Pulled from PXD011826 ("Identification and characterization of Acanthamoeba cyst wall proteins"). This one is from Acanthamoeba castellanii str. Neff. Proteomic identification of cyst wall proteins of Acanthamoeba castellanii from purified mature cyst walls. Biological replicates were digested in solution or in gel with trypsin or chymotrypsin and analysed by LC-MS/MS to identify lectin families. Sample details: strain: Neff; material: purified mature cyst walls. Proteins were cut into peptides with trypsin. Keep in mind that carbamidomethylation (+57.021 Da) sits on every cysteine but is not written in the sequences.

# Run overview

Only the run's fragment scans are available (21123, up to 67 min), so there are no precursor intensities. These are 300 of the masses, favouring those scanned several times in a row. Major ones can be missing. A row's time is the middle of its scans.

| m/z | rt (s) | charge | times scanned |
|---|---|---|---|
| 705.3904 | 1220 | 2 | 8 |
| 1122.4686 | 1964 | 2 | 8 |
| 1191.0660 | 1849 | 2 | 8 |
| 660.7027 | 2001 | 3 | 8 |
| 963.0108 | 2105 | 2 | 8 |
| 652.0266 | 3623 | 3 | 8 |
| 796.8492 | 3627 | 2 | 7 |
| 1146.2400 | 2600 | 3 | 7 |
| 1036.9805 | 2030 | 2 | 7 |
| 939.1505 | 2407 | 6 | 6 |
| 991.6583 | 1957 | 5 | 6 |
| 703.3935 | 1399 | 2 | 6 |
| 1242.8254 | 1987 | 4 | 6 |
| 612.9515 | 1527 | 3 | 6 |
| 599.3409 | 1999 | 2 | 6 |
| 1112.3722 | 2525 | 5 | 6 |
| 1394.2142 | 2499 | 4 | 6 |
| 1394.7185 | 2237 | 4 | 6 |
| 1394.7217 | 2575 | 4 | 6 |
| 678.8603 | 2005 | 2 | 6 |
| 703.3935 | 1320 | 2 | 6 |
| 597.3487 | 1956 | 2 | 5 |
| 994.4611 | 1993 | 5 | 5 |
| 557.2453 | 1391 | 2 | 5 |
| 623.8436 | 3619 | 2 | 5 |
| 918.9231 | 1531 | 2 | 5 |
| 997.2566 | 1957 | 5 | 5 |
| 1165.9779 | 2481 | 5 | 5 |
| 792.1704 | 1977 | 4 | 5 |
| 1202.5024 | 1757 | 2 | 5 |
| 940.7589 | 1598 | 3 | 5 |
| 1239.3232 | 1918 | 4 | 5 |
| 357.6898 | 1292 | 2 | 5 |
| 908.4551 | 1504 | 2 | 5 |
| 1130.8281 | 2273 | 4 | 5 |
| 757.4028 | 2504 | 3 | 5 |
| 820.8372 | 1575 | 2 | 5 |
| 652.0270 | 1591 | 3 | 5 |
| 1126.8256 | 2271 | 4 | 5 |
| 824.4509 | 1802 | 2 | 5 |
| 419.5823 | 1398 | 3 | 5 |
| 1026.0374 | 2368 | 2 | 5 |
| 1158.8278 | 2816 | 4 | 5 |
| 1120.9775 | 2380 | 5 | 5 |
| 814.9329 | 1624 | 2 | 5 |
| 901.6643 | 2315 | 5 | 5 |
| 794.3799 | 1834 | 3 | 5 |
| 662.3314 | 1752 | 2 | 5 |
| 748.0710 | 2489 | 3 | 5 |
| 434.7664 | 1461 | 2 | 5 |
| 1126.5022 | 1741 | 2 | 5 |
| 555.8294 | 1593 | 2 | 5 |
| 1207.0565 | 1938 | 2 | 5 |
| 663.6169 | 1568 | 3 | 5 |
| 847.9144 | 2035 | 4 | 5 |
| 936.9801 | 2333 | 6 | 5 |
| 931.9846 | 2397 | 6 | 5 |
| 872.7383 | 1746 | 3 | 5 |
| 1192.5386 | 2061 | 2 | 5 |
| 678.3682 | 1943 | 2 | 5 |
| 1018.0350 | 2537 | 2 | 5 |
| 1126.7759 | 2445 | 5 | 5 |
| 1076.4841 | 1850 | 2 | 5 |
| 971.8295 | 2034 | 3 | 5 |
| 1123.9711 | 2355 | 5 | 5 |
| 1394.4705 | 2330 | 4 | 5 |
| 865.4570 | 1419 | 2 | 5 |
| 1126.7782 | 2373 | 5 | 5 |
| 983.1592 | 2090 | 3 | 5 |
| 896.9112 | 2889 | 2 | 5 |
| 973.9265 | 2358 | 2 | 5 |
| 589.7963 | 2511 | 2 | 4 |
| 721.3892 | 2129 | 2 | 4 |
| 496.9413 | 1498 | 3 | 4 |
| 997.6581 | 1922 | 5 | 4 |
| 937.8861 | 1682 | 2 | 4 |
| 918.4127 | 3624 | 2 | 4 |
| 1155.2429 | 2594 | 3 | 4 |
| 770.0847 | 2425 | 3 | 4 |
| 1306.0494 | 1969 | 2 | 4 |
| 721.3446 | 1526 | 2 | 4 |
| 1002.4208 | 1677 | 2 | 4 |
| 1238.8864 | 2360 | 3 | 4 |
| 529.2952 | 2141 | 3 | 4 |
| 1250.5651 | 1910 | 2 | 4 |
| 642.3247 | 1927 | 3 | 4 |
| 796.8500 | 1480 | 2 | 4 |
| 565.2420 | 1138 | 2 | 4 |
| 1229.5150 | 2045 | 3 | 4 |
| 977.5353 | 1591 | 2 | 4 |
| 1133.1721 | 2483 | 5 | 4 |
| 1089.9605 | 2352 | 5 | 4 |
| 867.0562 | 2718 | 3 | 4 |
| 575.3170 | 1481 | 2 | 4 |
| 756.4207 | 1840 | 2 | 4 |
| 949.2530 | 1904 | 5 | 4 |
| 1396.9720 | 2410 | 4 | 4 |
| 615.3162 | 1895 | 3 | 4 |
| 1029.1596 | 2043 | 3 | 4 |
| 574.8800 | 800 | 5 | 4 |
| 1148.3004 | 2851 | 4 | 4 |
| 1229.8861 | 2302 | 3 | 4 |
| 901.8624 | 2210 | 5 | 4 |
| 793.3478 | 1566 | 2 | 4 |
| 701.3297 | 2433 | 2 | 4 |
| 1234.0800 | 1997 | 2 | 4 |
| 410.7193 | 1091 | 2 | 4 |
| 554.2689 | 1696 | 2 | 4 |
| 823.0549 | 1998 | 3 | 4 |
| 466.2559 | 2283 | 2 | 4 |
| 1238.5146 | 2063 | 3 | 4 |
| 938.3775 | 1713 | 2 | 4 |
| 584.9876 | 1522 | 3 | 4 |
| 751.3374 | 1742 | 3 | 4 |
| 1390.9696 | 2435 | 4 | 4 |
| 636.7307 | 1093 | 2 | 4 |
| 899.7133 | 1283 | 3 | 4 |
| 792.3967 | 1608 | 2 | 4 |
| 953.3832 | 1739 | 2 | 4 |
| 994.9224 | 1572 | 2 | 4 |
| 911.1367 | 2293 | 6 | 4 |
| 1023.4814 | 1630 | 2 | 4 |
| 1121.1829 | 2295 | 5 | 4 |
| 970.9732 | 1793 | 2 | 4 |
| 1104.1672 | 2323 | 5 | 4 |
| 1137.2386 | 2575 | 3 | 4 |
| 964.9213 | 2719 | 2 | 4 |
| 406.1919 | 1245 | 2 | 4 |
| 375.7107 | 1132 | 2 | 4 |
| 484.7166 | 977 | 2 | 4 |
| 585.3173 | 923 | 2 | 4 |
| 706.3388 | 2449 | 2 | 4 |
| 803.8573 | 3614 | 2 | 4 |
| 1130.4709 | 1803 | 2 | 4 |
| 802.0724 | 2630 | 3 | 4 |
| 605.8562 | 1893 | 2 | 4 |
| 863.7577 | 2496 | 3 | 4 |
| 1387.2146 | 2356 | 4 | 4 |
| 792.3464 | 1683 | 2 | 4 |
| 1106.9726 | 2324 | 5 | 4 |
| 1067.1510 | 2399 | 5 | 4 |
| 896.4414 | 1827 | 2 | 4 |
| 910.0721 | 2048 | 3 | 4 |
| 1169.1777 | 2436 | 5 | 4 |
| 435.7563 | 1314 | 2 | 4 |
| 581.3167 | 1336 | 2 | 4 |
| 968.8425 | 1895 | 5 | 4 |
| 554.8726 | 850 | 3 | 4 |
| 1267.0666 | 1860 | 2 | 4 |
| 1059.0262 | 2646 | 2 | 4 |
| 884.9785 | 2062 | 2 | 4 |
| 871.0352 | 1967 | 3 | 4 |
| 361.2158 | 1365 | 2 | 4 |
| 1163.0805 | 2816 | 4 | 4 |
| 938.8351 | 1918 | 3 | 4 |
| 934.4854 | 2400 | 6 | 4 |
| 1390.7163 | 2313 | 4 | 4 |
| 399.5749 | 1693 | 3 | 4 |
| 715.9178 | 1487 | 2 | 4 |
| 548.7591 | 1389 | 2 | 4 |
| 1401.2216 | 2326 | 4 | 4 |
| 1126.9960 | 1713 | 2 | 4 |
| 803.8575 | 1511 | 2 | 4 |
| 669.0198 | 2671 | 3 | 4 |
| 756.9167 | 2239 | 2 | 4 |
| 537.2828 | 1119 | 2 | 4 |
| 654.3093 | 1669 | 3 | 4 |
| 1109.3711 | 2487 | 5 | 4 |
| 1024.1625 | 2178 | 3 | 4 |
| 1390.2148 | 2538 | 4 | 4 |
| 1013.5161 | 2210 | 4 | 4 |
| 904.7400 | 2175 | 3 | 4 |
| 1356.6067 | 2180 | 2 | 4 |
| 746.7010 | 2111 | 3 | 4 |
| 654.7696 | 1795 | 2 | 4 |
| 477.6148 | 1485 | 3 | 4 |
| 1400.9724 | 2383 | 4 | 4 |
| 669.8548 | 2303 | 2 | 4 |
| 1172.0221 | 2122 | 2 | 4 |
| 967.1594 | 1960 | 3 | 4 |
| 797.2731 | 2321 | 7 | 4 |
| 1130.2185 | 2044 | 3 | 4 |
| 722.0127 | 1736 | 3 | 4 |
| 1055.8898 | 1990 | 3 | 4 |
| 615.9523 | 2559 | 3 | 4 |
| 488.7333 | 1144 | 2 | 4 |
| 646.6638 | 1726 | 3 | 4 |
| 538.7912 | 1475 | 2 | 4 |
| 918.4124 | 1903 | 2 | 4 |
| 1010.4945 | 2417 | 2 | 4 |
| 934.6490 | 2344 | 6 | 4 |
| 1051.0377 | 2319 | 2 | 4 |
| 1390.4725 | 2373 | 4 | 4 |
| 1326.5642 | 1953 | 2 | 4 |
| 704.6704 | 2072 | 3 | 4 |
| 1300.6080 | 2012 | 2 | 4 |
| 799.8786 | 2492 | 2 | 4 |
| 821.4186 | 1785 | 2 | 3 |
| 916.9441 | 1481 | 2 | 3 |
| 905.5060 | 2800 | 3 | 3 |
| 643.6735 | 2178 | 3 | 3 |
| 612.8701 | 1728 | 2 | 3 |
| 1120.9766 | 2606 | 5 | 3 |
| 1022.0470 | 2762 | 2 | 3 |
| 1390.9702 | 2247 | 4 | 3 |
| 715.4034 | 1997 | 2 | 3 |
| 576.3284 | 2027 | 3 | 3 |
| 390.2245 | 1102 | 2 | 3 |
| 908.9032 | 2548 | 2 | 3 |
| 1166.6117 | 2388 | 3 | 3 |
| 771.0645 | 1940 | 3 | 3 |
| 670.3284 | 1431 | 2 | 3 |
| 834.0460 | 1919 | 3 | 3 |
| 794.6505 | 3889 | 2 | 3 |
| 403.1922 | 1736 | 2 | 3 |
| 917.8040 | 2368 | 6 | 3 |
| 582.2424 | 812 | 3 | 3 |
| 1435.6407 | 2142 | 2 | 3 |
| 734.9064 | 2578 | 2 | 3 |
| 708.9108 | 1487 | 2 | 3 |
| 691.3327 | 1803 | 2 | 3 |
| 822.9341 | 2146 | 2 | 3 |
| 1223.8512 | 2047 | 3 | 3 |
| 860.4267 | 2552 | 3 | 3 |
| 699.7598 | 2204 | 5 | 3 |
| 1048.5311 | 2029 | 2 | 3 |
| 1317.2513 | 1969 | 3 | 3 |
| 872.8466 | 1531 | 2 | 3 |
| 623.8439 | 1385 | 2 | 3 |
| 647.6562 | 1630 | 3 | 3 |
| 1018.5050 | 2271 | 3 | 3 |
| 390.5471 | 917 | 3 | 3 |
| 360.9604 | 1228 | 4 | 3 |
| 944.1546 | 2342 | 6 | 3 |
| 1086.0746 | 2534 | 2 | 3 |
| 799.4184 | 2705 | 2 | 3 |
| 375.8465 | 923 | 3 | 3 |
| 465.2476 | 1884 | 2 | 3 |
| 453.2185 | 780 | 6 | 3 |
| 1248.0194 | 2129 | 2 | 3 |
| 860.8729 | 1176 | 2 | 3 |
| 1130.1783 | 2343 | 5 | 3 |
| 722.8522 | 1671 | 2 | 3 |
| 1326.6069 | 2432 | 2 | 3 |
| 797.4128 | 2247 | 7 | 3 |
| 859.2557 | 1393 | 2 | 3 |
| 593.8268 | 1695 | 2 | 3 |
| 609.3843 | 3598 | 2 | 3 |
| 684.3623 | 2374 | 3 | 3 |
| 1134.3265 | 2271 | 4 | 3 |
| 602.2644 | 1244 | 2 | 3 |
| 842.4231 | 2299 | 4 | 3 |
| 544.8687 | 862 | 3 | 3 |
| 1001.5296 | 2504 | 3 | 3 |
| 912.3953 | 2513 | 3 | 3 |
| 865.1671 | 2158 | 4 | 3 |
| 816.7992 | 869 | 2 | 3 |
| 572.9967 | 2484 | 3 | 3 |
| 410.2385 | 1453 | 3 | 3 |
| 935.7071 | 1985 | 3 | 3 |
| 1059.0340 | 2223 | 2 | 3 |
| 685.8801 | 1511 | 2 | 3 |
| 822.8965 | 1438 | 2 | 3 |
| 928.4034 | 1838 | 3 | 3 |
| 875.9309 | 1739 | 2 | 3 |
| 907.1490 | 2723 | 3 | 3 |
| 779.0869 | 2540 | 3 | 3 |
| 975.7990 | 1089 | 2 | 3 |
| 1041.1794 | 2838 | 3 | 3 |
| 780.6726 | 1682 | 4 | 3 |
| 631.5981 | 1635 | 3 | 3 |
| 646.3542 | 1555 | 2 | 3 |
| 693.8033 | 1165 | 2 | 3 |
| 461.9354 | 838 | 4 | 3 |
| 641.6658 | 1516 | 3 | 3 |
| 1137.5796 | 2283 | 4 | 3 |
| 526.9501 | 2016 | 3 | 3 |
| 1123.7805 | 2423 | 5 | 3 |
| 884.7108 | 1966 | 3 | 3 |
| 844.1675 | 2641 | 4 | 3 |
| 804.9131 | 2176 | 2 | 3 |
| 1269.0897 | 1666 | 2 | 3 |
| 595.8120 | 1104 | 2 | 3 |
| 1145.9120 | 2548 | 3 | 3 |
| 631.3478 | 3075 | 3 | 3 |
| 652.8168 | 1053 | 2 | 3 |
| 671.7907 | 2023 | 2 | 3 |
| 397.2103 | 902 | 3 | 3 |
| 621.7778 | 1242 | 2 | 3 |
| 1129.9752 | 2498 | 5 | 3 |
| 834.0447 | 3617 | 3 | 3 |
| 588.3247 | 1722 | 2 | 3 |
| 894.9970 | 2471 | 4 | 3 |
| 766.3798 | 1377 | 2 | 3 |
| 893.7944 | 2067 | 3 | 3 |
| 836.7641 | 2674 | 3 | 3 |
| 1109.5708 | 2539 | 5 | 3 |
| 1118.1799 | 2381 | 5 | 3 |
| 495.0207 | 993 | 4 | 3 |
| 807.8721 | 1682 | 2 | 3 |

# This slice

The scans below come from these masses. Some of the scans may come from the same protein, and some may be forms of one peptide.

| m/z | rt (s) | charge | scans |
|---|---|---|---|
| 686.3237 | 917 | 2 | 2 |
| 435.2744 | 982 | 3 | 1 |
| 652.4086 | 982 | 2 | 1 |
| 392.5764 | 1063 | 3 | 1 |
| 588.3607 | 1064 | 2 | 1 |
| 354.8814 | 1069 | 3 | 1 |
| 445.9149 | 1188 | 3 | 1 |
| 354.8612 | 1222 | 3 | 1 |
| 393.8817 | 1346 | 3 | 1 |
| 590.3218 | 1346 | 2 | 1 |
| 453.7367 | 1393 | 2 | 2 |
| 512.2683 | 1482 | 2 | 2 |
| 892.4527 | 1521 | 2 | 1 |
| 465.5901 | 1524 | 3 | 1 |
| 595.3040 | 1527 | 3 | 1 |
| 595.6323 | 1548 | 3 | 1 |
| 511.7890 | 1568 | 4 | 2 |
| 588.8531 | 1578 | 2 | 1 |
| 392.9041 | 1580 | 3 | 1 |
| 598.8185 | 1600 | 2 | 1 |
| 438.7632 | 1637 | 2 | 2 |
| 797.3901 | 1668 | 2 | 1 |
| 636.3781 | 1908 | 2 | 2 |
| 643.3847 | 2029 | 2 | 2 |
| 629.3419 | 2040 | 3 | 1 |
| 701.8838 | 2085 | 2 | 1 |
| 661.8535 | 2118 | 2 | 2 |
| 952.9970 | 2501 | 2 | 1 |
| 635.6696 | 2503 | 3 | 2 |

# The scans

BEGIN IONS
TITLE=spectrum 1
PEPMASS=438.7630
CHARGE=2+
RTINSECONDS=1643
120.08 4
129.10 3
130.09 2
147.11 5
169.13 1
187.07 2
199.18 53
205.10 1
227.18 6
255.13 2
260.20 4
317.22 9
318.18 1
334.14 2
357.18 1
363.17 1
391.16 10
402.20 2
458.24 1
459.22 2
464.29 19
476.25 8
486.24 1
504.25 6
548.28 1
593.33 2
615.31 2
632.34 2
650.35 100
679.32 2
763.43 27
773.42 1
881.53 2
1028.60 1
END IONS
Top hit: LIGEFGLK (very strong)
Protein: Ribosomal protein S4, putative (ACA1_365780, L8GLU0)
Peaks accounted for: 147.11 is y1, 260.20 is y2, 317.22 is y3, 464.29 is y4, 593.33 is y5, 650.35 is y6, 763.43 is y7, 227.18 is b2, 129.10 is y1-H2O, 130.09 is y1-NH3, 632.34 is y6-H2O, 199.18 is a2, 187.07 is internal GE, 205.10 is internal FG, 318.18 is internal FGL, 334.14 is internal GEF, 391.16 is internal GEFG, 120.08 is imm. F

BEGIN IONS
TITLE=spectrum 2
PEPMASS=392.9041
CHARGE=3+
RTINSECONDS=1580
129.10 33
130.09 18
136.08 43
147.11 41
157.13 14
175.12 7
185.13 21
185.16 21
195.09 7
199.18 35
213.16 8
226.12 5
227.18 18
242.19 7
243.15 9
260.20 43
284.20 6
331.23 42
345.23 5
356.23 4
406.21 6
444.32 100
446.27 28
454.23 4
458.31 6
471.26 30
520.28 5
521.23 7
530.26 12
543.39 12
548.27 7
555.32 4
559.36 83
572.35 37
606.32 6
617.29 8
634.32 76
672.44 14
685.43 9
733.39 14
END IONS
Top hit: NKLDYVLALK (very strong)
Protein: Ribosomal protein S4, putative (ACA1_365780, L8GLU0)
Peaks accounted for: 147.11 is y1, 260.20 is y2, 331.23 is y3, 444.32 is y4, 543.39 is y5, 243.15 is b2, 356.23 is b3, 471.26 is b4, 634.32 is b5, 733.39 is b6, 129.10 is y1-H2O, 130.09 is y1-NH3, 242.19 is y2-H2O, 226.12 is b2-NH3, 454.23 is b4-NH3, 617.29 is b5-NH3, 606.32 is a5, 157.13 is internal LA-CO, 185.13 is internal LA, 185.16 is internal VL-CO, 213.16 is internal VL, 284.20 is internal VLA, 520.28 is internal KLDY, 136.08 is imm. Y

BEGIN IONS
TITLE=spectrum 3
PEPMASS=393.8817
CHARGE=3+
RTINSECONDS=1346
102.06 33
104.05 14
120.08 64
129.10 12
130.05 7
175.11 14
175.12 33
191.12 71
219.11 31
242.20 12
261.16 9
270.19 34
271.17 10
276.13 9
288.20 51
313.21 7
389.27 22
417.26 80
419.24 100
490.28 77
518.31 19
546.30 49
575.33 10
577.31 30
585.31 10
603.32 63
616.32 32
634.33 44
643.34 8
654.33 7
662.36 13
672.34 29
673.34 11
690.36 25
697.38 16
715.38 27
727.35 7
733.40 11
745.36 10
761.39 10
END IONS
Top hit: RIFEGSAMLR (very strong)
Protein: Ribosomal protein S4, putative (ACA1_365780, L8GLU0)
Peaks accounted for: 175.12 is y1, 288.20 is y2, 419.24 is y3, 490.28 is y4, 577.31 is y5, 634.33 is y6, 270.19 is b2, 417.26 is b3, 546.30 is b4, 603.32 is b5, 690.36 is b6, 761.39 is b7, 271.17 is y2-NH3, 616.32 is y6-H2O, 745.36 is y7-H2O, 585.31 is b5-H2O, 672.34 is b6-H2O, 242.20 is a2, 389.27 is a3, 518.31 is a4, 575.33 is a5, 662.36 is a6, 733.40 is a7, 102.06 is imm. E, 104.05 is imm. M, 120.08 is imm. F

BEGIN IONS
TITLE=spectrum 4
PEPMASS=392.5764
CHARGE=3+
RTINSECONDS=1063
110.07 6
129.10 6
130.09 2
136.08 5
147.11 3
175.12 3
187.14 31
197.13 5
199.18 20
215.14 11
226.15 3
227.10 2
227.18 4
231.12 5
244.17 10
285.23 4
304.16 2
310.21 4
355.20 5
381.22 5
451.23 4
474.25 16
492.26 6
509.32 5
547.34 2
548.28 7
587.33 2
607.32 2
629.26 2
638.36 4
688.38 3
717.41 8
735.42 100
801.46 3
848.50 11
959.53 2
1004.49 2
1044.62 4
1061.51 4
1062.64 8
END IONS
Top hit: LLTLPEKHPK (very strong)
Protein: Ribosomal protein S4, putative (ACA1_365780, L8GLU0)
Peaks accounted for: 147.11 is y1, 244.17 is y2, 381.22 is y3, 509.32 is y4, 638.36 is y5, 735.42 is y6, 848.50 is y7, 1062.64 is y9, 227.18 is b2, 129.10 is y1-H2O, 130.09 is y1-NH3, 226.15 is y2-H2O, 717.41 is y6-H2O, 1044.62 is y9-H2O, 310.21 is b3-H2O, 199.18 is a2, 187.14 is internal LT-CO, 197.13 is internal LT-H2O, 215.14 is internal LT, 227.10 is internal PE, 355.20 is internal PEK, 492.26 is internal PEKH, 110.07 is imm. H
Apparently also in the isolation window: DGGRENPFER, charge 3, m/z 392.85; its peaks: 175.12 is y1, 304.16 is y2, 451.23 is y3, 548.28 is y4, 629.26 is b6, 1004.49 is y8, 1061.51 is y9

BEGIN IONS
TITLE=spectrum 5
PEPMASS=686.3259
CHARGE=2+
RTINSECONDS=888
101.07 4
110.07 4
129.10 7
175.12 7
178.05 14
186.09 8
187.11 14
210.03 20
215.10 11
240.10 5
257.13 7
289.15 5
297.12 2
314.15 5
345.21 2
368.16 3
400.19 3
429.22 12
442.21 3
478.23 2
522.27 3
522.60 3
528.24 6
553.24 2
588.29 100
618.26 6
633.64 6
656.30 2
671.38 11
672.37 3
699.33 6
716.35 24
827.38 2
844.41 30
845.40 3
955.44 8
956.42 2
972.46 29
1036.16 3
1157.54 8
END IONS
Top hit: DVGQQQQPGGAMR (very strong)
Protein: Uncharacterized protein (ACA1_093320, L8GKQ4)
Peaks accounted for: 175.12 is y1, 588.29 is y6, 716.35 is y7, 844.41 is y8, 972.46 is y9, 1157.54 is y11, 215.10 is b2, 400.19 is b4, 528.24 is b5, 656.30 is b6, 699.33 is y7-NH3, 827.38 is y8-NH3, 955.44 is y9-NH3, 478.23 is y9-NH3^2, 187.11 is a2, 186.09 is internal GQ, 257.13 is internal QQ, 314.15 is internal GQQ, 442.21 is internal GQQQ, 101.07 is imm. Q

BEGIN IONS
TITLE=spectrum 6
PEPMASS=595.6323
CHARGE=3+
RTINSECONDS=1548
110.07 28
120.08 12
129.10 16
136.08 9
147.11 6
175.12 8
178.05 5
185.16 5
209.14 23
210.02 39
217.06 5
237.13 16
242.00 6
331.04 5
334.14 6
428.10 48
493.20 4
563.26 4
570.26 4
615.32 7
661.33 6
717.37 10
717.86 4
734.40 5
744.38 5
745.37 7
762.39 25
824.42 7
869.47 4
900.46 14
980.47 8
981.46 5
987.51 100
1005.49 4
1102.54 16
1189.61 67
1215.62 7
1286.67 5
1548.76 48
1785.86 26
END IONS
Top hit: HVDFAIN(+0.98)SPFGGGRPGR (very strong)
Protein: Ribosomal protein S4, putative (ACA1_365780, L8GLU0)
Peaks accounted for: 175.12 is y1, 987.51 is y10, 1102.54 is y11, 1215.62 is y12, 1286.67 is y13, 717.37 is y14^2, 1548.76 is y15, 824.42 is y16^2, 237.13 is b2, 570.26 is b5, 209.14 is a2, 110.07 is imm. H, 120.08 is imm. F

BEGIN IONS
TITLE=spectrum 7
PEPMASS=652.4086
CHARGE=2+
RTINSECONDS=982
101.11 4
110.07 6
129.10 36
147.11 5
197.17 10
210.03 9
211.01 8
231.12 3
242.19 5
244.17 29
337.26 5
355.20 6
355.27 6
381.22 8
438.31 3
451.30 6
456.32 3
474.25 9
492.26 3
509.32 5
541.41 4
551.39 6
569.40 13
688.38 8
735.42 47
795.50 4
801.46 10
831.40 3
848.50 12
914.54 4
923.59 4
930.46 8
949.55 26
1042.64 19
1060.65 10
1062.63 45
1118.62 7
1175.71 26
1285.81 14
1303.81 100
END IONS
Against scan 4, this peptide measures about 128.10 Da heavier. Shared peaks include that scan's y1, y2, y3, y4, y6, y7 and y9. Moved by the same mass: that scan's b2 to 355.27 (b3 here).
Top hit: KLLTLPEKHPK (very strong)
Protein: Ribosomal protein S4, putative (ACA1_365780, L8GLU0)
Peaks accounted for: 147.11 is y1, 244.17 is y2, 381.22 is y3, 509.32 is y4, 735.42 is y6, 848.50 is y7, 949.55 is y8, 1062.63 is y9, 1175.71 is y10, 242.19 is b2, 355.27 is b3, 456.32 is b4, 569.40 is b5, 795.50 is b7, 923.59 is b8, 1060.65 is b9, 129.10 is y1-H2O, 337.26 is b3-H2O, 438.31 is b4-H2O, 551.39 is b5-H2O, 1042.64 is b9-H2O, 101.11 is a1, 541.41 is a5, 1303.81 is precursor, 355.20 is internal PEK, 492.26 is internal PEKH, 110.07 is imm. H

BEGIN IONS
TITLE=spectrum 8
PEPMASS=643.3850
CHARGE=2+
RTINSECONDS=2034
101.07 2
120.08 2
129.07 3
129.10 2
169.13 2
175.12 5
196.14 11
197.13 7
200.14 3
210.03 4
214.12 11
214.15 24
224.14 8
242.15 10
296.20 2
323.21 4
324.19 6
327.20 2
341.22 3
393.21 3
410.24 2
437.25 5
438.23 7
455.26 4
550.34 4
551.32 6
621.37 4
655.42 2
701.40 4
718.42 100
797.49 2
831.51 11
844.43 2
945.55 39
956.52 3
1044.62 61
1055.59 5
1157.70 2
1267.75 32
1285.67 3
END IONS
Top hit: unidentified

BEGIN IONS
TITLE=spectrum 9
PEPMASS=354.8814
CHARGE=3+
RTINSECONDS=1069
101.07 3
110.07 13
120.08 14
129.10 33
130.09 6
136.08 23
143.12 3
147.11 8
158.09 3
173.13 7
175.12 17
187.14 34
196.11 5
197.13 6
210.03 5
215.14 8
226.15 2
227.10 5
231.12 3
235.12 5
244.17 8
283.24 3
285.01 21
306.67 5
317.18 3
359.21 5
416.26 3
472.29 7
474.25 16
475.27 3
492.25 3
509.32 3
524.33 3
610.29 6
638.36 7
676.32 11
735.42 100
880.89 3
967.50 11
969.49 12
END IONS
Against scan 4, this peptide measures about 113.08 Da lighter. The peaks in common include scan 4's y1, y2, y4, y5 and y6.
Top hit: LTLPEKHPK (very strong)
Protein: Ribosomal protein S4, putative (ACA1_365780, L8GLU0)
Peaks accounted for: 147.11 is y1, 244.17 is y2, 509.32 is y4, 638.36 is y5, 735.42 is y6, 215.14 is b2, 129.10 is y1-H2O, 130.09 is y1-NH3, 226.15 is y2-H2O, 359.21 is y6-H2O^2, 197.13 is b2-H2O, 187.14 is a2, 227.10 is internal PE, 235.12 is internal HP, 492.25 is internal PEKH, 110.07 is imm. H

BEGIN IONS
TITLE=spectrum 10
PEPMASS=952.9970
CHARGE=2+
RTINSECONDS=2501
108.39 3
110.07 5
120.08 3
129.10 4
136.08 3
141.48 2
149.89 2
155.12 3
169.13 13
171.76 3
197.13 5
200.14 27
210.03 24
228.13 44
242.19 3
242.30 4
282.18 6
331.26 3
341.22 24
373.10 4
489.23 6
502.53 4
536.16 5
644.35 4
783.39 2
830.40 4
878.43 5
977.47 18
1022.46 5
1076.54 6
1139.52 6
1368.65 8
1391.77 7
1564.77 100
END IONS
Top hit: NLIPVYEVFADAFAHAK (strong)
Protein: protein disulfide-isomerase (ACA1_040460, L8H2W3)
Peaks accounted for: 644.35 is y6, 830.40 is y8, 977.47 is y9, 489.23 is y9^2, 1076.54 is y10, 1368.65 is y12, 1564.77 is y14, 228.13 is b2, 341.22 is b3, 129.10 is y1-H2O, 200.14 is a2, 169.13 is internal PV-CO, 197.13 is internal PV, 110.07 is imm. H, 120.08 is imm. F, 136.08 is imm. Y

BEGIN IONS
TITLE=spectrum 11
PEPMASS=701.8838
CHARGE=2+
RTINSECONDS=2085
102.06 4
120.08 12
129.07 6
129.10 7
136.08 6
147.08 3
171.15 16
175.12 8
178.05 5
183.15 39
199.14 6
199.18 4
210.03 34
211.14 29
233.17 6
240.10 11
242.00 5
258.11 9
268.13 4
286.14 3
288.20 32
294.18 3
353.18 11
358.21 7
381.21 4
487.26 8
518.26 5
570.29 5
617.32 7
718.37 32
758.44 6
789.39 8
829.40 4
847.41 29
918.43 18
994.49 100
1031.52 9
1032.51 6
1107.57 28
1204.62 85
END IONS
Top hit: VVPLFETVDDLR (very strong)
Protein: phosphoenolpyruvate carboxylase (ACA1_059840, L8GWF8)
Peaks accounted for: 175.12 is y1, 288.20 is y2, 518.26 is y4, 617.32 is y5, 718.37 is y6, 847.41 is y7, 994.49 is y8, 1107.57 is y9, 1204.62 is y10, 199.14 is b2, 829.40 is y7-H2O, 171.15 is a2, 183.15 is internal PL-CO, 211.14 is internal PL, 358.21 is internal PLF, 487.26 is internal PLFE, 102.06 is imm. E, 120.08 is imm. F

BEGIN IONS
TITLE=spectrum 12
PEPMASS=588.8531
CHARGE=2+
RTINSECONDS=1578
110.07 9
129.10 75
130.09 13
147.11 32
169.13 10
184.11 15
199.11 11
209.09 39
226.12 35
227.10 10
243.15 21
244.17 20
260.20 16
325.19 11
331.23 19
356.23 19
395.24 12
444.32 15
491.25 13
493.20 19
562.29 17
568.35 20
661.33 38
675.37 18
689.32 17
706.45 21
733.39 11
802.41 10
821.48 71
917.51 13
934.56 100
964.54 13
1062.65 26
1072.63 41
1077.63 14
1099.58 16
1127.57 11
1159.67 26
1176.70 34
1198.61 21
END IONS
Same neutral mass as scan 2, in a different charge state and at about the same time. Shared peaks include scan 2's b2, b3, b6, y1, y2, y3 and y4.
Top hit: NKLDYVLALK (very strong)
Protein: Ribosomal protein S4, putative (ACA1_365780, L8GLU0)
Peaks accounted for: 147.11 is y1, 260.20 is y2, 331.23 is y3, 444.32 is y4, 706.45 is y6, 821.48 is y7, 934.56 is y8, 1062.65 is y9, 243.15 is b2, 356.23 is b3, 733.39 is b6, 917.51 is b8, 129.10 is y1-H2O, 130.09 is y1-NH3, 226.12 is b2-NH3, 1176.70 is precursor, 491.25 is internal LDYV

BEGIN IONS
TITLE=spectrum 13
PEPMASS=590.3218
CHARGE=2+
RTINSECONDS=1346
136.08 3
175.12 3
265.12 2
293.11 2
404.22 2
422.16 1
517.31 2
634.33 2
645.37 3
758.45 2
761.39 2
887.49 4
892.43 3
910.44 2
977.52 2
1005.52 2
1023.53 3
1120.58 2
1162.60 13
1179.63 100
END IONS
The same neutral mass as scan 3, at another charge and at about the same time. Shared peaks include scan 3's b7, y1 and y6.
Top hit: RIFEGSAMLR (strong)
Protein: Ribosomal protein S4, putative (ACA1_365780, L8GLU0)
Peaks accounted for: 175.12 is y1, 634.33 is y6, 910.44 is y8, 1023.53 is y9, 761.39 is b7, 892.43 is b8, 1005.52 is b9, 977.52 is a9, 1179.63 is precursor

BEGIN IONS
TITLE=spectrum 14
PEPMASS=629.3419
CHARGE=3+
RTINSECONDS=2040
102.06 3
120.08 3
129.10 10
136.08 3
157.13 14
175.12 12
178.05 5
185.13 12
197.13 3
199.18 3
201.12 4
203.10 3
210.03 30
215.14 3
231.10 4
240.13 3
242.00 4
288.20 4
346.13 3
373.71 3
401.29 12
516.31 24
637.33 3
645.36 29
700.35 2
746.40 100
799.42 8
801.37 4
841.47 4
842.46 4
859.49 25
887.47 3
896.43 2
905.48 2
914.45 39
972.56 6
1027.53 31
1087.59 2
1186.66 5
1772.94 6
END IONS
Top hit: LAEEKEVDLLTEDILR (very strong)
Protein: GAMMA CA3 (GAMMA CARBONIC ANHYDRASE 3), putative (ACA1_260080, L8GFM8)
Peaks accounted for: 175.12 is y1, 288.20 is y2, 401.29 is y3, 516.31 is y4, 645.36 is y5, 746.40 is y6, 373.71 is y6^2, 859.49 is y7, 972.56 is y8, 1087.59 is y9, 1772.94 is y15, 185.13 is b2, 700.35 is b6, 799.42 is b7, 914.45 is b8, 1027.53 is b9, 841.47 is y7-H2O, 842.46 is y7-NH3, 896.43 is b8-H2O, 157.13 is a2, 197.13 is internal LT-H2O, 203.10 is internal TE-CO, 215.14 is internal LT, 231.10 is internal TE, 346.13 is internal TED, 102.06 is imm. E

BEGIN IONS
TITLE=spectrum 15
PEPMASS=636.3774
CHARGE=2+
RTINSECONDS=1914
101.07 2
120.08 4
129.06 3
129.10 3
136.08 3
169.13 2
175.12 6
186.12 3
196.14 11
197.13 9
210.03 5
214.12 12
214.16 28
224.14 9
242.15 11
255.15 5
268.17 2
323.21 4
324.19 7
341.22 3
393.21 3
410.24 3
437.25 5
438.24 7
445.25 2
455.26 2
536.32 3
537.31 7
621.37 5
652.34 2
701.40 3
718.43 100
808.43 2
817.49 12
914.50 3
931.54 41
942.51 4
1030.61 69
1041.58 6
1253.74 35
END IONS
Top hit: QIVNVPSFIVR (very strong)
Protein: Ribosomal protein S4, putative (ACA1_365780, L8GLU0)
Peaks accounted for: 175.12 is y1, 621.37 is y5, 718.43 is y6, 817.49 is y7, 931.54 is y8, 1030.61 is y9, 242.15 is b2, 341.22 is b3, 455.26 is b4, 701.40 is y6-NH3, 914.50 is y8-NH3, 224.14 is b2-H2O, 323.21 is b3-H2O, 324.19 is b3-NH3, 437.25 is b4-H2O, 438.24 is b4-NH3, 536.32 is b5-H2O, 537.31 is b5-NH3, 101.07 is a1, 214.16 is a2, 169.13 is internal VP-CO, 186.12 is internal VN-CO, 197.13 is internal VP, 214.12 is internal VN, 410.24 is internal VNVP, 445.25 is internal PSFI, 120.08 is imm. F

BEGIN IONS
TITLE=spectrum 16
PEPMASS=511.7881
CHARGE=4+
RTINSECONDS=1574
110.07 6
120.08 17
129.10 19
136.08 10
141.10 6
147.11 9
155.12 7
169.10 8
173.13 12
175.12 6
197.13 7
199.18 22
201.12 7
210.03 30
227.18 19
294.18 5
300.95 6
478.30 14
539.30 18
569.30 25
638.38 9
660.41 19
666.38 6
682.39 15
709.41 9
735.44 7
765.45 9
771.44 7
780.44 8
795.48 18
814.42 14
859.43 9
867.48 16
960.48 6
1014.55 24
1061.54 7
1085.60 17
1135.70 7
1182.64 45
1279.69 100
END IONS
Top hit: VPEKPTLPPAFSAAVHVQR (very strong)
Protein: Lipoprotein (ACA1_325550, L8HB74)
Peaks accounted for: 175.12 is y1, 539.30 is y4, 638.38 is y5, 709.41 is y6, 780.44 is y7, 867.48 is y8, 1014.55 is y9, 1085.60 is y10, 1182.64 is y11, 1279.69 is y12, 197.13 is b2, 765.45 is b7, 141.10 is internal PA-CO, 169.10 is internal PA, 666.38 is internal PEKPTL, 110.07 is imm. H, 120.08 is imm. F

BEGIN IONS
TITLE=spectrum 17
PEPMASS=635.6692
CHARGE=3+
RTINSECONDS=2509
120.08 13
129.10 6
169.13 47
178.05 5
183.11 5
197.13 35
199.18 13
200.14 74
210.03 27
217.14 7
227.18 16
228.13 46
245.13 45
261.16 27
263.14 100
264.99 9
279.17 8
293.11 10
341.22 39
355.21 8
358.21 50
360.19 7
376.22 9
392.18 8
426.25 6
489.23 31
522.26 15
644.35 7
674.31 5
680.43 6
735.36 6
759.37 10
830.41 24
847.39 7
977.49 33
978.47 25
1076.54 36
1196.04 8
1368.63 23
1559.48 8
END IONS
Same neutral mass as scan 10, at another charge and at about the same time. Shared peaks include that scan's b2, b3, y6, y8, y9, y10 and y12.
Top hit: NLIPVYEVFADAFAHAK (very strong)
Protein: protein disulfide-isomerase (ACA1_040460, L8H2W3)
Peaks accounted for: 355.21 is y3, 426.25 is y4, 644.35 is y6, 759.37 is y7, 830.41 is y8, 977.49 is y9, 1076.54 is y10, 1368.63 is y12, 522.26 is y14^3, 228.13 is b2, 341.22 is b3, 129.10 is y1-H2O, 200.14 is a2, 360.19 is internal PVY, 392.18 is internal VYE, 489.23 is internal PVYE, 120.08 is imm. F

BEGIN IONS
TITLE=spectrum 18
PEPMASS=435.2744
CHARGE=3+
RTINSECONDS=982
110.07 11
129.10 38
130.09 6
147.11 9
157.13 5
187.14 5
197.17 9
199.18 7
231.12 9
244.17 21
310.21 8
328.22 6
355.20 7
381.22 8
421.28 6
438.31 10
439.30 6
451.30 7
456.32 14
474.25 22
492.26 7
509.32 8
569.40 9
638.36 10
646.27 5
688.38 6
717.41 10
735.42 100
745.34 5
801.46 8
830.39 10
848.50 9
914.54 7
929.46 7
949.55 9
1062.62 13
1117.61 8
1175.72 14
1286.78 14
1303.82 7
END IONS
Same neutral mass as scan 7, in a different charge state and at about the same time. The peaks in common include that scan's y2, y3, y4, y6, y7, y8, y9 and y10.
Top hit: KLLTLPEKHPK (very strong)
Protein: Ribosomal protein S4, putative (ACA1_365780, L8GLU0)
Peaks accounted for: 147.11 is y1, 244.17 is y2, 381.22 is y3, 509.32 is y4, 638.36 is y5, 735.42 is y6, 848.50 is y7, 949.55 is y8, 1062.62 is y9, 1175.72 is y10, 456.32 is b4, 569.40 is b5, 129.10 is y1-H2O, 130.09 is y1-NH3, 717.41 is y6-H2O, 438.31 is b4-H2O, 439.30 is b4-NH3, 310.21 is internal LLT-H2O, 328.22 is internal LLT, 355.20 is internal PEK, 492.26 is internal PEKH, 110.07 is imm. H

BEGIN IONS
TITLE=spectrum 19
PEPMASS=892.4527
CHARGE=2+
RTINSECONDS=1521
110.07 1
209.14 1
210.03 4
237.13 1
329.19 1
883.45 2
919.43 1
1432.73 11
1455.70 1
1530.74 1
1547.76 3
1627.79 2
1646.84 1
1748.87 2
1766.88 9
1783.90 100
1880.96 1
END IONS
Top hit: HVDFAINSPFGGGRPGR (strong)
Protein: Ribosomal protein S4, putative (ACA1_365780, L8GLU0)
Peaks accounted for: 329.19 is y3, 1432.73 is y14, 1547.76 is y15, 1646.84 is y16, 237.13 is b2, 1455.70 is b14, 1530.74 is y15-NH3, 209.14 is a2, 883.45 is precursor-H2O^2, 1783.90 is precursor, 110.07 is imm. H

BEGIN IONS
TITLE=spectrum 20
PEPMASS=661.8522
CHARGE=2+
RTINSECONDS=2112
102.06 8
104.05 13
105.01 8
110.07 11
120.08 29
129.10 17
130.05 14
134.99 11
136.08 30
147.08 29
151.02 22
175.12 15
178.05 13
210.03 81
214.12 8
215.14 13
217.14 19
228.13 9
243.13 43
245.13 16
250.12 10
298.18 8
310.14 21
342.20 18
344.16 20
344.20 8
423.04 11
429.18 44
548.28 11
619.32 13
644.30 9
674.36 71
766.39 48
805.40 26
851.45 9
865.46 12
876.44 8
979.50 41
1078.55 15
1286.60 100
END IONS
Top hit: MLVNVFAPEFR (very strong)
Protein: WASH complex subunit 7 family protein (ACA1_113940, L8H5Q1)
Peaks accounted for: 175.12 is y1, 548.28 is y4, 619.32 is y5, 766.39 is y6, 865.46 is y7, 979.50 is y8, 245.13 is b2, 344.20 is b3, 217.14 is a2, 102.06 is imm. E, 104.05 is imm. M, 120.08 is imm. F

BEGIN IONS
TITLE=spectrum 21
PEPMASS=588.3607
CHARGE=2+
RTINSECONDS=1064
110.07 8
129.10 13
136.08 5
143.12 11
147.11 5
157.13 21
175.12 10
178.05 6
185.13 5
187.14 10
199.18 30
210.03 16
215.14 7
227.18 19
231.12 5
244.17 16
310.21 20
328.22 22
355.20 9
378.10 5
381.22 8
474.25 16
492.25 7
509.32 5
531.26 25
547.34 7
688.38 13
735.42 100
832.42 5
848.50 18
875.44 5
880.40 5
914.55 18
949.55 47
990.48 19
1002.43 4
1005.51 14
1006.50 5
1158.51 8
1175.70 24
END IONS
Same neutral mass as scan 4, in a different charge state and at about the same time. Shared peaks include scan 4's b2, y1, y2, y3, y4, y6 and y7.
Top hit: LLTLPEKHPK (very strong)
Protein: Ribosomal protein S4, putative (ACA1_365780, L8GLU0)
Peaks accounted for: 147.11 is y1, 244.17 is y2, 381.22 is y3, 509.32 is y4, 735.42 is y6, 848.50 is y7, 949.55 is y8, 227.18 is b2, 328.22 is b3, 129.10 is y1-H2O, 310.21 is b3-H2O, 914.55 is b8-H2O, 199.18 is a2, 187.14 is internal LT-CO, 215.14 is internal LT, 355.20 is internal PEK, 492.25 is internal PEKH, 110.07 is imm. H

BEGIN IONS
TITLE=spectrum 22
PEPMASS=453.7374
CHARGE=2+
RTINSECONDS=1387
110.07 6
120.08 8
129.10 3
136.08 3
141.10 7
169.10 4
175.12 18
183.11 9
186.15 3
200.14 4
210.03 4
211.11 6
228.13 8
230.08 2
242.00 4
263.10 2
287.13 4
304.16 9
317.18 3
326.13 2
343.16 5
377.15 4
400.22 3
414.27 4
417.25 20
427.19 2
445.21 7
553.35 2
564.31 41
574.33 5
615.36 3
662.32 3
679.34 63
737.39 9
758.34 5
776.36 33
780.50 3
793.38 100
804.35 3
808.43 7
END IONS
Top hit: INDFLER (very strong)
Protein: Ribosomal protein S4, putative (ACA1_365780, L8GLU0)
Peaks accounted for: 175.12 is y1, 304.16 is y2, 417.25 is y3, 564.31 is y4, 679.34 is y5, 793.38 is y6, 228.13 is b2, 343.16 is b3, 287.13 is y2-NH3, 400.22 is y3-NH3, 662.32 is y5-NH3, 776.36 is y6-NH3, 211.11 is b2-NH3, 326.13 is b3-NH3, 200.14 is a2, 230.08 is internal ND, 263.10 is internal DF, 377.15 is internal NDF, 120.08 is imm. F

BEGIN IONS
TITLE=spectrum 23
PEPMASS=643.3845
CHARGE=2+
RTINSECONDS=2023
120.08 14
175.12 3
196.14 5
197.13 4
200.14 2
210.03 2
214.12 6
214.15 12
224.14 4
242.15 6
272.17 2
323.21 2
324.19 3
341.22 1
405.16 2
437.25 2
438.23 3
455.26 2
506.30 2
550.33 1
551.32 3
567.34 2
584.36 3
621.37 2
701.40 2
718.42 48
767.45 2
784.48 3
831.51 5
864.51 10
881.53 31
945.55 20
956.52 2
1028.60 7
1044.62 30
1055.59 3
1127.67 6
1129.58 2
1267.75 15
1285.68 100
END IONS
Top hit: unknown

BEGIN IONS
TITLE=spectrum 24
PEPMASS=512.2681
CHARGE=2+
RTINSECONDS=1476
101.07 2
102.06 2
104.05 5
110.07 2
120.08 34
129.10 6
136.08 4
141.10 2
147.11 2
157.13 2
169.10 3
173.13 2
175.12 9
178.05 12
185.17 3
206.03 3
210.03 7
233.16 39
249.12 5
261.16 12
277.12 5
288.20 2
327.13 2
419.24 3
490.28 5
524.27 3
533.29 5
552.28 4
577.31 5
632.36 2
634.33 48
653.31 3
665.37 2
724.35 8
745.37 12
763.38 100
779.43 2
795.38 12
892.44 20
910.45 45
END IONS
Against scan 3, the neutral mass is about 156.10 Da lighter. Shared peaks include that scan's y1, y2, y3, y4, y5 and y6. Moved by the same mass: that scan's b3 to 261.16 (b2 here).
Top hit: IFEGSAMLR (very strong)
Protein: Ribosomal protein S4, putative (ACA1_365780, L8GLU0)
Peaks accounted for: 175.12 is y1, 288.20 is y2, 419.24 is y3, 490.28 is y4, 577.31 is y5, 634.33 is y6, 763.38 is y7, 910.45 is y8, 261.16 is b2, 745.37 is y7-H2O, 892.44 is y8-H2O, 233.16 is a2, 249.12 is internal FE-CO, 277.12 is internal FE, 102.06 is imm. E, 104.05 is imm. M, 120.08 is imm. F

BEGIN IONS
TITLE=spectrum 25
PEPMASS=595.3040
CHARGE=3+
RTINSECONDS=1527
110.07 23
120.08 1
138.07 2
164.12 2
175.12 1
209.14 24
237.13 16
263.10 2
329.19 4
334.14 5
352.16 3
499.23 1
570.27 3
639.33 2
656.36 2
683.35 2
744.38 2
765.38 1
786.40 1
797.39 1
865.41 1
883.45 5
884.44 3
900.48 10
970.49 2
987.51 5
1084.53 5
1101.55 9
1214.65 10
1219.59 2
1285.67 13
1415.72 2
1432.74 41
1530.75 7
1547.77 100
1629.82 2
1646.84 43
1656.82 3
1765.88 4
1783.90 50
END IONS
Same neutral mass as scan 19, in a different charge state and at about the same time. Recurring here: that scan's b2, y3, y14, y15 and y16.
Top hit: HVDFAINSPFGGGRPGR (very strong)
Protein: Ribosomal protein S4, putative (ACA1_365780, L8GLU0)
Peaks accounted for: 175.12 is y1, 329.19 is y3, 656.36 is y7, 900.48 is y9, 987.51 is y10, 1101.55 is y11, 1285.67 is y13, 1432.74 is y14, 1547.77 is y15, 1646.84 is y16, 237.13 is b2, 352.16 is b3, 499.23 is b4, 570.27 is b5, 683.35 is b6, 797.39 is b7, 639.33 is y7-NH3, 786.40 is y8-NH3, 883.45 is y9-NH3, 970.49 is y10-NH3, 1084.53 is y11-NH3, 1415.72 is y14-NH3, 1530.75 is y15-NH3, 765.38 is y15-H2O^2, 1629.82 is y16-NH3, 209.14 is a2, 1783.90 is precursor, 263.10 is internal DF, 110.07 is imm. H, 120.08 is imm. F

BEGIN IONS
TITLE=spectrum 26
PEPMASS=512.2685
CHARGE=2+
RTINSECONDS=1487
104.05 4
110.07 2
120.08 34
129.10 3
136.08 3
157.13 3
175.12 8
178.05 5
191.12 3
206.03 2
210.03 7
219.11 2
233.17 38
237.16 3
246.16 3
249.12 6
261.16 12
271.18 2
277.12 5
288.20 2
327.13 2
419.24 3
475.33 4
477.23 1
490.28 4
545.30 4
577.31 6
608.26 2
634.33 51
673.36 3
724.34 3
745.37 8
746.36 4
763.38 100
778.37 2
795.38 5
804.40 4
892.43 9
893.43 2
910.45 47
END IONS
Same precursor as scan 24 and at about the same time. Shared peaks include scan 24's y1, y2, y3, y4, y5, y6, y7 and y8.
Top hit: IFEGSAMLR (very strong)
Protein: Ribosomal protein S4, putative (ACA1_365780, L8GLU0)
Peaks accounted for: 175.12 is y1, 288.20 is y2, 419.24 is y3, 490.28 is y4, 577.31 is y5, 634.33 is y6, 763.38 is y7, 910.45 is y8, 261.16 is b2, 271.18 is y2-NH3, 745.37 is y7-H2O, 892.43 is y8-H2O, 893.43 is y8-NH3, 233.17 is a2, 249.12 is internal FE-CO, 277.12 is internal FE, 104.05 is imm. M, 120.08 is imm. F

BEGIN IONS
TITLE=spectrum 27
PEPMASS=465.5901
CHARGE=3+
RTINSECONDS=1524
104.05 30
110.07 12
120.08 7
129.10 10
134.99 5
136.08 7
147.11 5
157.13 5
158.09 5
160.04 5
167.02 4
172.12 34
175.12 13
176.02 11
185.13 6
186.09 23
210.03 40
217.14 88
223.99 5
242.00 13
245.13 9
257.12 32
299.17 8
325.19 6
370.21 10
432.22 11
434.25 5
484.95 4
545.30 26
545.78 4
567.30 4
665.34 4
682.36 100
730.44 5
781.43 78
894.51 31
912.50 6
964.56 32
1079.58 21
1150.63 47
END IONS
Top hit: MIANALVHLQER (very strong)
Protein: Linker histone H1 and H5 domain containing protein (ACA1_245680, L8GK55)
Peaks accounted for: 175.12 is y1, 432.22 is y3, 545.30 is y4, 682.36 is y5, 781.43 is y6, 894.51 is y7, 1150.63 is y10, 245.13 is b2, 158.09 is y1-NH3, 665.34 is y5-NH3, 567.30 is y10-NH3^2, 217.14 is a2, 157.13 is internal IA-CO, 185.13 is internal IA, 186.09 is internal AN, 257.12 is internal ANA, 299.17 is internal IAN, 370.21 is internal IANA, 104.05 is imm. M, 110.07 is imm. H

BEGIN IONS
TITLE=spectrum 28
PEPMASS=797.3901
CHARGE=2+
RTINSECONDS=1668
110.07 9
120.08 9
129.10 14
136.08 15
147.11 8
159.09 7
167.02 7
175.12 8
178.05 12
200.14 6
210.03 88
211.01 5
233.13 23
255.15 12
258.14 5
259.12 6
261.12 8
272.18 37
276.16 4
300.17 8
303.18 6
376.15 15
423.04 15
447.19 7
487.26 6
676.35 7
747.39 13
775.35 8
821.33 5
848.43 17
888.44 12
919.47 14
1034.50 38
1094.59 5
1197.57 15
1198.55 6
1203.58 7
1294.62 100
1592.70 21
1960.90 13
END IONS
Top hit: WLPYDATASDVVEK (very strong)
Protein: Linker histone H1 and H5 domain containing protein (ACA1_245680, L8GK55)
Peaks accounted for: 147.11 is y1, 276.16 is y2, 676.35 is y6, 747.39 is y7, 848.43 is y8, 919.47 is y9, 1034.50 is y10, 1197.57 is y11, 1294.62 is y12, 300.17 is b2, 129.10 is y1-H2O, 258.14 is y2-H2O, 272.18 is a2, 233.13 is internal PY-CO, 261.12 is internal PY, 376.15 is internal PYD, 447.19 is internal PYDA, 136.08 is imm. Y, 159.09 is imm. W

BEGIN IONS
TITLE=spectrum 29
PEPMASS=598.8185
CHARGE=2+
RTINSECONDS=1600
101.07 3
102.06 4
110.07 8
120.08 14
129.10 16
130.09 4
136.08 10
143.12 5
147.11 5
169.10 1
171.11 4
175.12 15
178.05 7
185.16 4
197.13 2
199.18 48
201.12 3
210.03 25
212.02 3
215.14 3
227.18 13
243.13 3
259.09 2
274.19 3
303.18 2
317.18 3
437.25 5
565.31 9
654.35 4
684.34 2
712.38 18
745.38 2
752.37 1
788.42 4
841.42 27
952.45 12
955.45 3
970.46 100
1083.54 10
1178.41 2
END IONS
Top hit: LIEEFQYVR (very strong)
Protein: Vacuolar proton pump d subunit, putative (ACA1_232690, L8H122)
Peaks accounted for: 175.12 is y1, 274.19 is y2, 437.25 is y3, 565.31 is y4, 712.38 is y5, 841.42 is y6, 970.46 is y7, 1083.54 is y8, 227.18 is b2, 952.45 is y7-H2O, 199.18 is a2, 215.14 is internal IE-CO, 243.13 is internal IE, 259.09 is internal EE, 101.07 is imm. Q, 102.06 is imm. E, 120.08 is imm. F, 136.08 is imm. Y

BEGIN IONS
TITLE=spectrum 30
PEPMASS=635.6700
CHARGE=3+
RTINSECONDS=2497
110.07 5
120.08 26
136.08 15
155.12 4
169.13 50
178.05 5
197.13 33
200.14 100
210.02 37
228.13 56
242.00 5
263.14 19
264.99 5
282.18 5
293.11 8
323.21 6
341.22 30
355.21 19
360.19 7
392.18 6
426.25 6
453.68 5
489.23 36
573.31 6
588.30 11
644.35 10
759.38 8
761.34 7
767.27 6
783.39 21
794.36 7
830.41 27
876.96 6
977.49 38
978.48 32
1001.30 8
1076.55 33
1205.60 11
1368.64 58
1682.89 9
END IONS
The same precursor as scan 17 and at about the same time. The peaks in common include that scan's y3, y4, y6, y7, y8, y9, y10 and y12.
Top hit: NLIPVYEVFADAFAHAK (very strong)
Protein: protein disulfide-isomerase (ACA1_040460, L8H2W3)
Peaks accounted for: 355.21 is y3, 426.25 is y4, 573.31 is y5, 644.35 is y6, 759.38 is y7, 830.41 is y8, 977.49 is y9, 1076.55 is y10, 1205.60 is y11, 1368.64 is y12, 228.13 is b2, 341.22 is b3, 323.21 is b3-H2O, 200.14 is a2, 169.13 is internal PV-CO, 197.13 is internal PV, 263.14 is internal VY, 293.11 is internal YE, 360.19 is internal PVY, 392.18 is internal VYE, 489.23 is internal PVYE, 110.07 is imm. H, 120.08 is imm. F, 136.08 is imm. Y

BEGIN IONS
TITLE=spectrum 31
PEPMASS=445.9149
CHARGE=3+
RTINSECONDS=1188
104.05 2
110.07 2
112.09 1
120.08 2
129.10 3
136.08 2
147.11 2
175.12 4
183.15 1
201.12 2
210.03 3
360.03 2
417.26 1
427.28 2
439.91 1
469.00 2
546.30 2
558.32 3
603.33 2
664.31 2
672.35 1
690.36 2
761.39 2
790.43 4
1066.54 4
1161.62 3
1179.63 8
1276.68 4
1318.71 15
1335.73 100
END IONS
Against scan 13, this peptide measures about 156.09 Da heavier. The peaks in common include scan 13's b7 and y1. Shifted by that mass: that scan's b9 to 1161.62 (b10 here), y6 to 790.43 (y7 here), y8 to 1066.54 (y9 here), y9 to 1179.63 (y10 here).
Top hit: RIFEGSAMLRR (very strong)
Protein: Ribosomal protein S4, putative (ACA1_365780, L8GLU0)
Peaks accounted for: 175.12 is y1, 790.43 is y7, 1066.54 is y9, 1179.63 is y10, 417.26 is b3, 546.30 is b4, 603.33 is b5, 690.36 is b6, 761.39 is b7, 1161.62 is b10, 427.28 is y3-NH3, 558.32 is y4-NH3, 672.35 is b6-H2O, 439.91 is precursor-H2O^3, 1335.73 is precursor, 104.05 is imm. M, 112.09 is imm. R-NH3, 120.08 is imm. F

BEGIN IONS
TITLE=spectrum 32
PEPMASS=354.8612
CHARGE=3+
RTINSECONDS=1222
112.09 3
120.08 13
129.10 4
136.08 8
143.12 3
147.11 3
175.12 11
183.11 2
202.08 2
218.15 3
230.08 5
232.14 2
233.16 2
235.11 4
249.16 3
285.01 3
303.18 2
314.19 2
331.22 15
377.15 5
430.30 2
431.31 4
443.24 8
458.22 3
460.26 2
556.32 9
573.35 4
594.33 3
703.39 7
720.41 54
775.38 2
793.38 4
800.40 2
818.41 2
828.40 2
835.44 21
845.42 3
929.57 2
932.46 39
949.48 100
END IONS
Against scan 22, this peptide measures about 156.10 Da heavier. Shared peaks include scan 22's y1. Shifted by that mass: scan 22's y2 to 460.26 (y3 here), y4 to 720.41 (y5 here), y5 to 835.44 (y6 here), y6 to 949.48 (y7 here).
Top hit: INDFLERR (very strong)
Protein: Ribosomal protein S4, putative (ACA1_365780, L8GLU0)
Peaks accounted for: 175.12 is y1, 331.22 is y2, 460.26 is y3, 720.41 is y5, 835.44 is y6, 949.48 is y7, 314.19 is y2-NH3, 443.24 is y3-NH3, 556.32 is y4-NH3, 703.39 is y5-NH3, 818.41 is y6-NH3, 932.46 is y7-NH3, 202.08 is internal ND-CO, 230.08 is internal ND, 377.15 is internal NDF, 112.09 is imm. R-NH3, 120.08 is imm. F

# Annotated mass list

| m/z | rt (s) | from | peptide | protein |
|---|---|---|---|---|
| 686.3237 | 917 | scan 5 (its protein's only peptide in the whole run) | DVGQQQQPGGAMR | Uncharacterized protein (L8GKQ4) (rests on one peptide) |
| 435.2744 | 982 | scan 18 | KLLTLPEKHPK | Ribosomal protein S4, putative (L8GLU0) |
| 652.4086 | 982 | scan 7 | KLLTLPEKHPK | Ribosomal protein S4, putative (L8GLU0) |
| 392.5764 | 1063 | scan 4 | LLTLPEKHPK | Ribosomal protein S4, putative (L8GLU0) |
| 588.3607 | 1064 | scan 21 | LLTLPEKHPK | Ribosomal protein S4, putative (L8GLU0) |
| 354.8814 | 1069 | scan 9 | LTLPEKHPK | Ribosomal protein S4, putative (L8GLU0) |
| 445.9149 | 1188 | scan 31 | RIFEGSAMLRR | Ribosomal protein S4, putative (L8GLU0) |
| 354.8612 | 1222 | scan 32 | INDFLERR | Ribosomal protein S4, putative (L8GLU0) |
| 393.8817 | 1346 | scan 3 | RIFEGSAMLR | Ribosomal protein S4, putative (L8GLU0) |
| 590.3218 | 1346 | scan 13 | RIFEGSAMLR | Ribosomal protein S4, putative (L8GLU0) |
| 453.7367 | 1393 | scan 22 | INDFLER | Ribosomal protein S4, putative (L8GLU0) |
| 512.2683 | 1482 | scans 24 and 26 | IFEGSAMLR | Ribosomal protein S4, putative (L8GLU0) |
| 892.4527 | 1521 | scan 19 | HVDFAINSPFGGGRPGR | Ribosomal protein S4, putative (L8GLU0) |
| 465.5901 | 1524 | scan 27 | MIANALVHLQER | Linker histone H1 and H5 domain containing protein (L8GK55) |
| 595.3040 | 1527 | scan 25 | HVDFAINSPFGGGRPGR | Ribosomal protein S4, putative (L8GLU0) |
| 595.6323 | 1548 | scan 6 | HVDFAIN(+0.98)SPFGGGRPGR | Ribosomal protein S4, putative (L8GLU0) |
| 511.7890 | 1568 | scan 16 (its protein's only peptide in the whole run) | VPEKPTLPPAFSAAVHVQR | Lipoprotein (L8HB74) (rests on one peptide) |
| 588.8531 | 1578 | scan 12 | NKLDYVLALK | Ribosomal protein S4, putative (L8GLU0) |
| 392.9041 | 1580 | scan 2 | NKLDYVLALK | Ribosomal protein S4, putative (L8GLU0) |
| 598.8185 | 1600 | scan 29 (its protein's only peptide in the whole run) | LIEEFQYVR | Vacuolar proton pump d subunit, putative (L8H122) (rests on one peptide) |
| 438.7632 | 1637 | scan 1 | LIGEFGLK | Ribosomal protein S4, putative (L8GLU0) |
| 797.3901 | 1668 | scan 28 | WLPYDATASDVVEK | Linker histone H1 and H5 domain containing protein (L8GK55) |
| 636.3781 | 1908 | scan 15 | QIVNVPSFIVR | Ribosomal protein S4, putative (L8GLU0) |
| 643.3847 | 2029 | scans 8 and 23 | unlabelled | - |
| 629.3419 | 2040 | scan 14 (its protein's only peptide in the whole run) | LAEEKEVDLLTEDILR | GAMMA CA3 (GAMMA CARBONIC ANHYDRASE 3), putative (L8GFM8) (rests on one peptide) |
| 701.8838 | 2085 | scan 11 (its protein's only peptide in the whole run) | VVPLFETVDDLR | phosphoenolpyruvate carboxylase (L8GWF8) (rests on one peptide) |
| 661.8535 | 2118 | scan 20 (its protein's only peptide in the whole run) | MLVNVFAPEFR | WASH complex subunit 7 family protein (L8H5Q1) (rests on one peptide) |
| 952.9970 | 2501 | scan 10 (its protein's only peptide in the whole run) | NLIPVYEVFADAFAHAK | protein disulfide-isomerase (L8H2W3) (rests on one peptide) |
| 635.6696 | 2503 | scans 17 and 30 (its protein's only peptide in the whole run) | NLIPVYEVFADAFAHAK | protein disulfide-isomerase (L8H2W3) (rests on one peptide) |

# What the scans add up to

- Scans 1, 2, 3, 4, 6, 7, 9, 12, 13, 15, 18, 19, 21, 22, 24, 25, 26, 31 and 32: 12 peptides of Ribosomal protein S4, putative (ACA1_365780, L8GLU0). These scans cover residues 22-29, 50-71, 83-100, 131-141 and 147-163 of its 188 residues.
- Scans 27 and 28: 2 peptides of Linker histone H1 and H5 domain containing protein (ACA1_245680, L8GK55). These scans cover residues 73-84 and 263-276 of its 332 residues.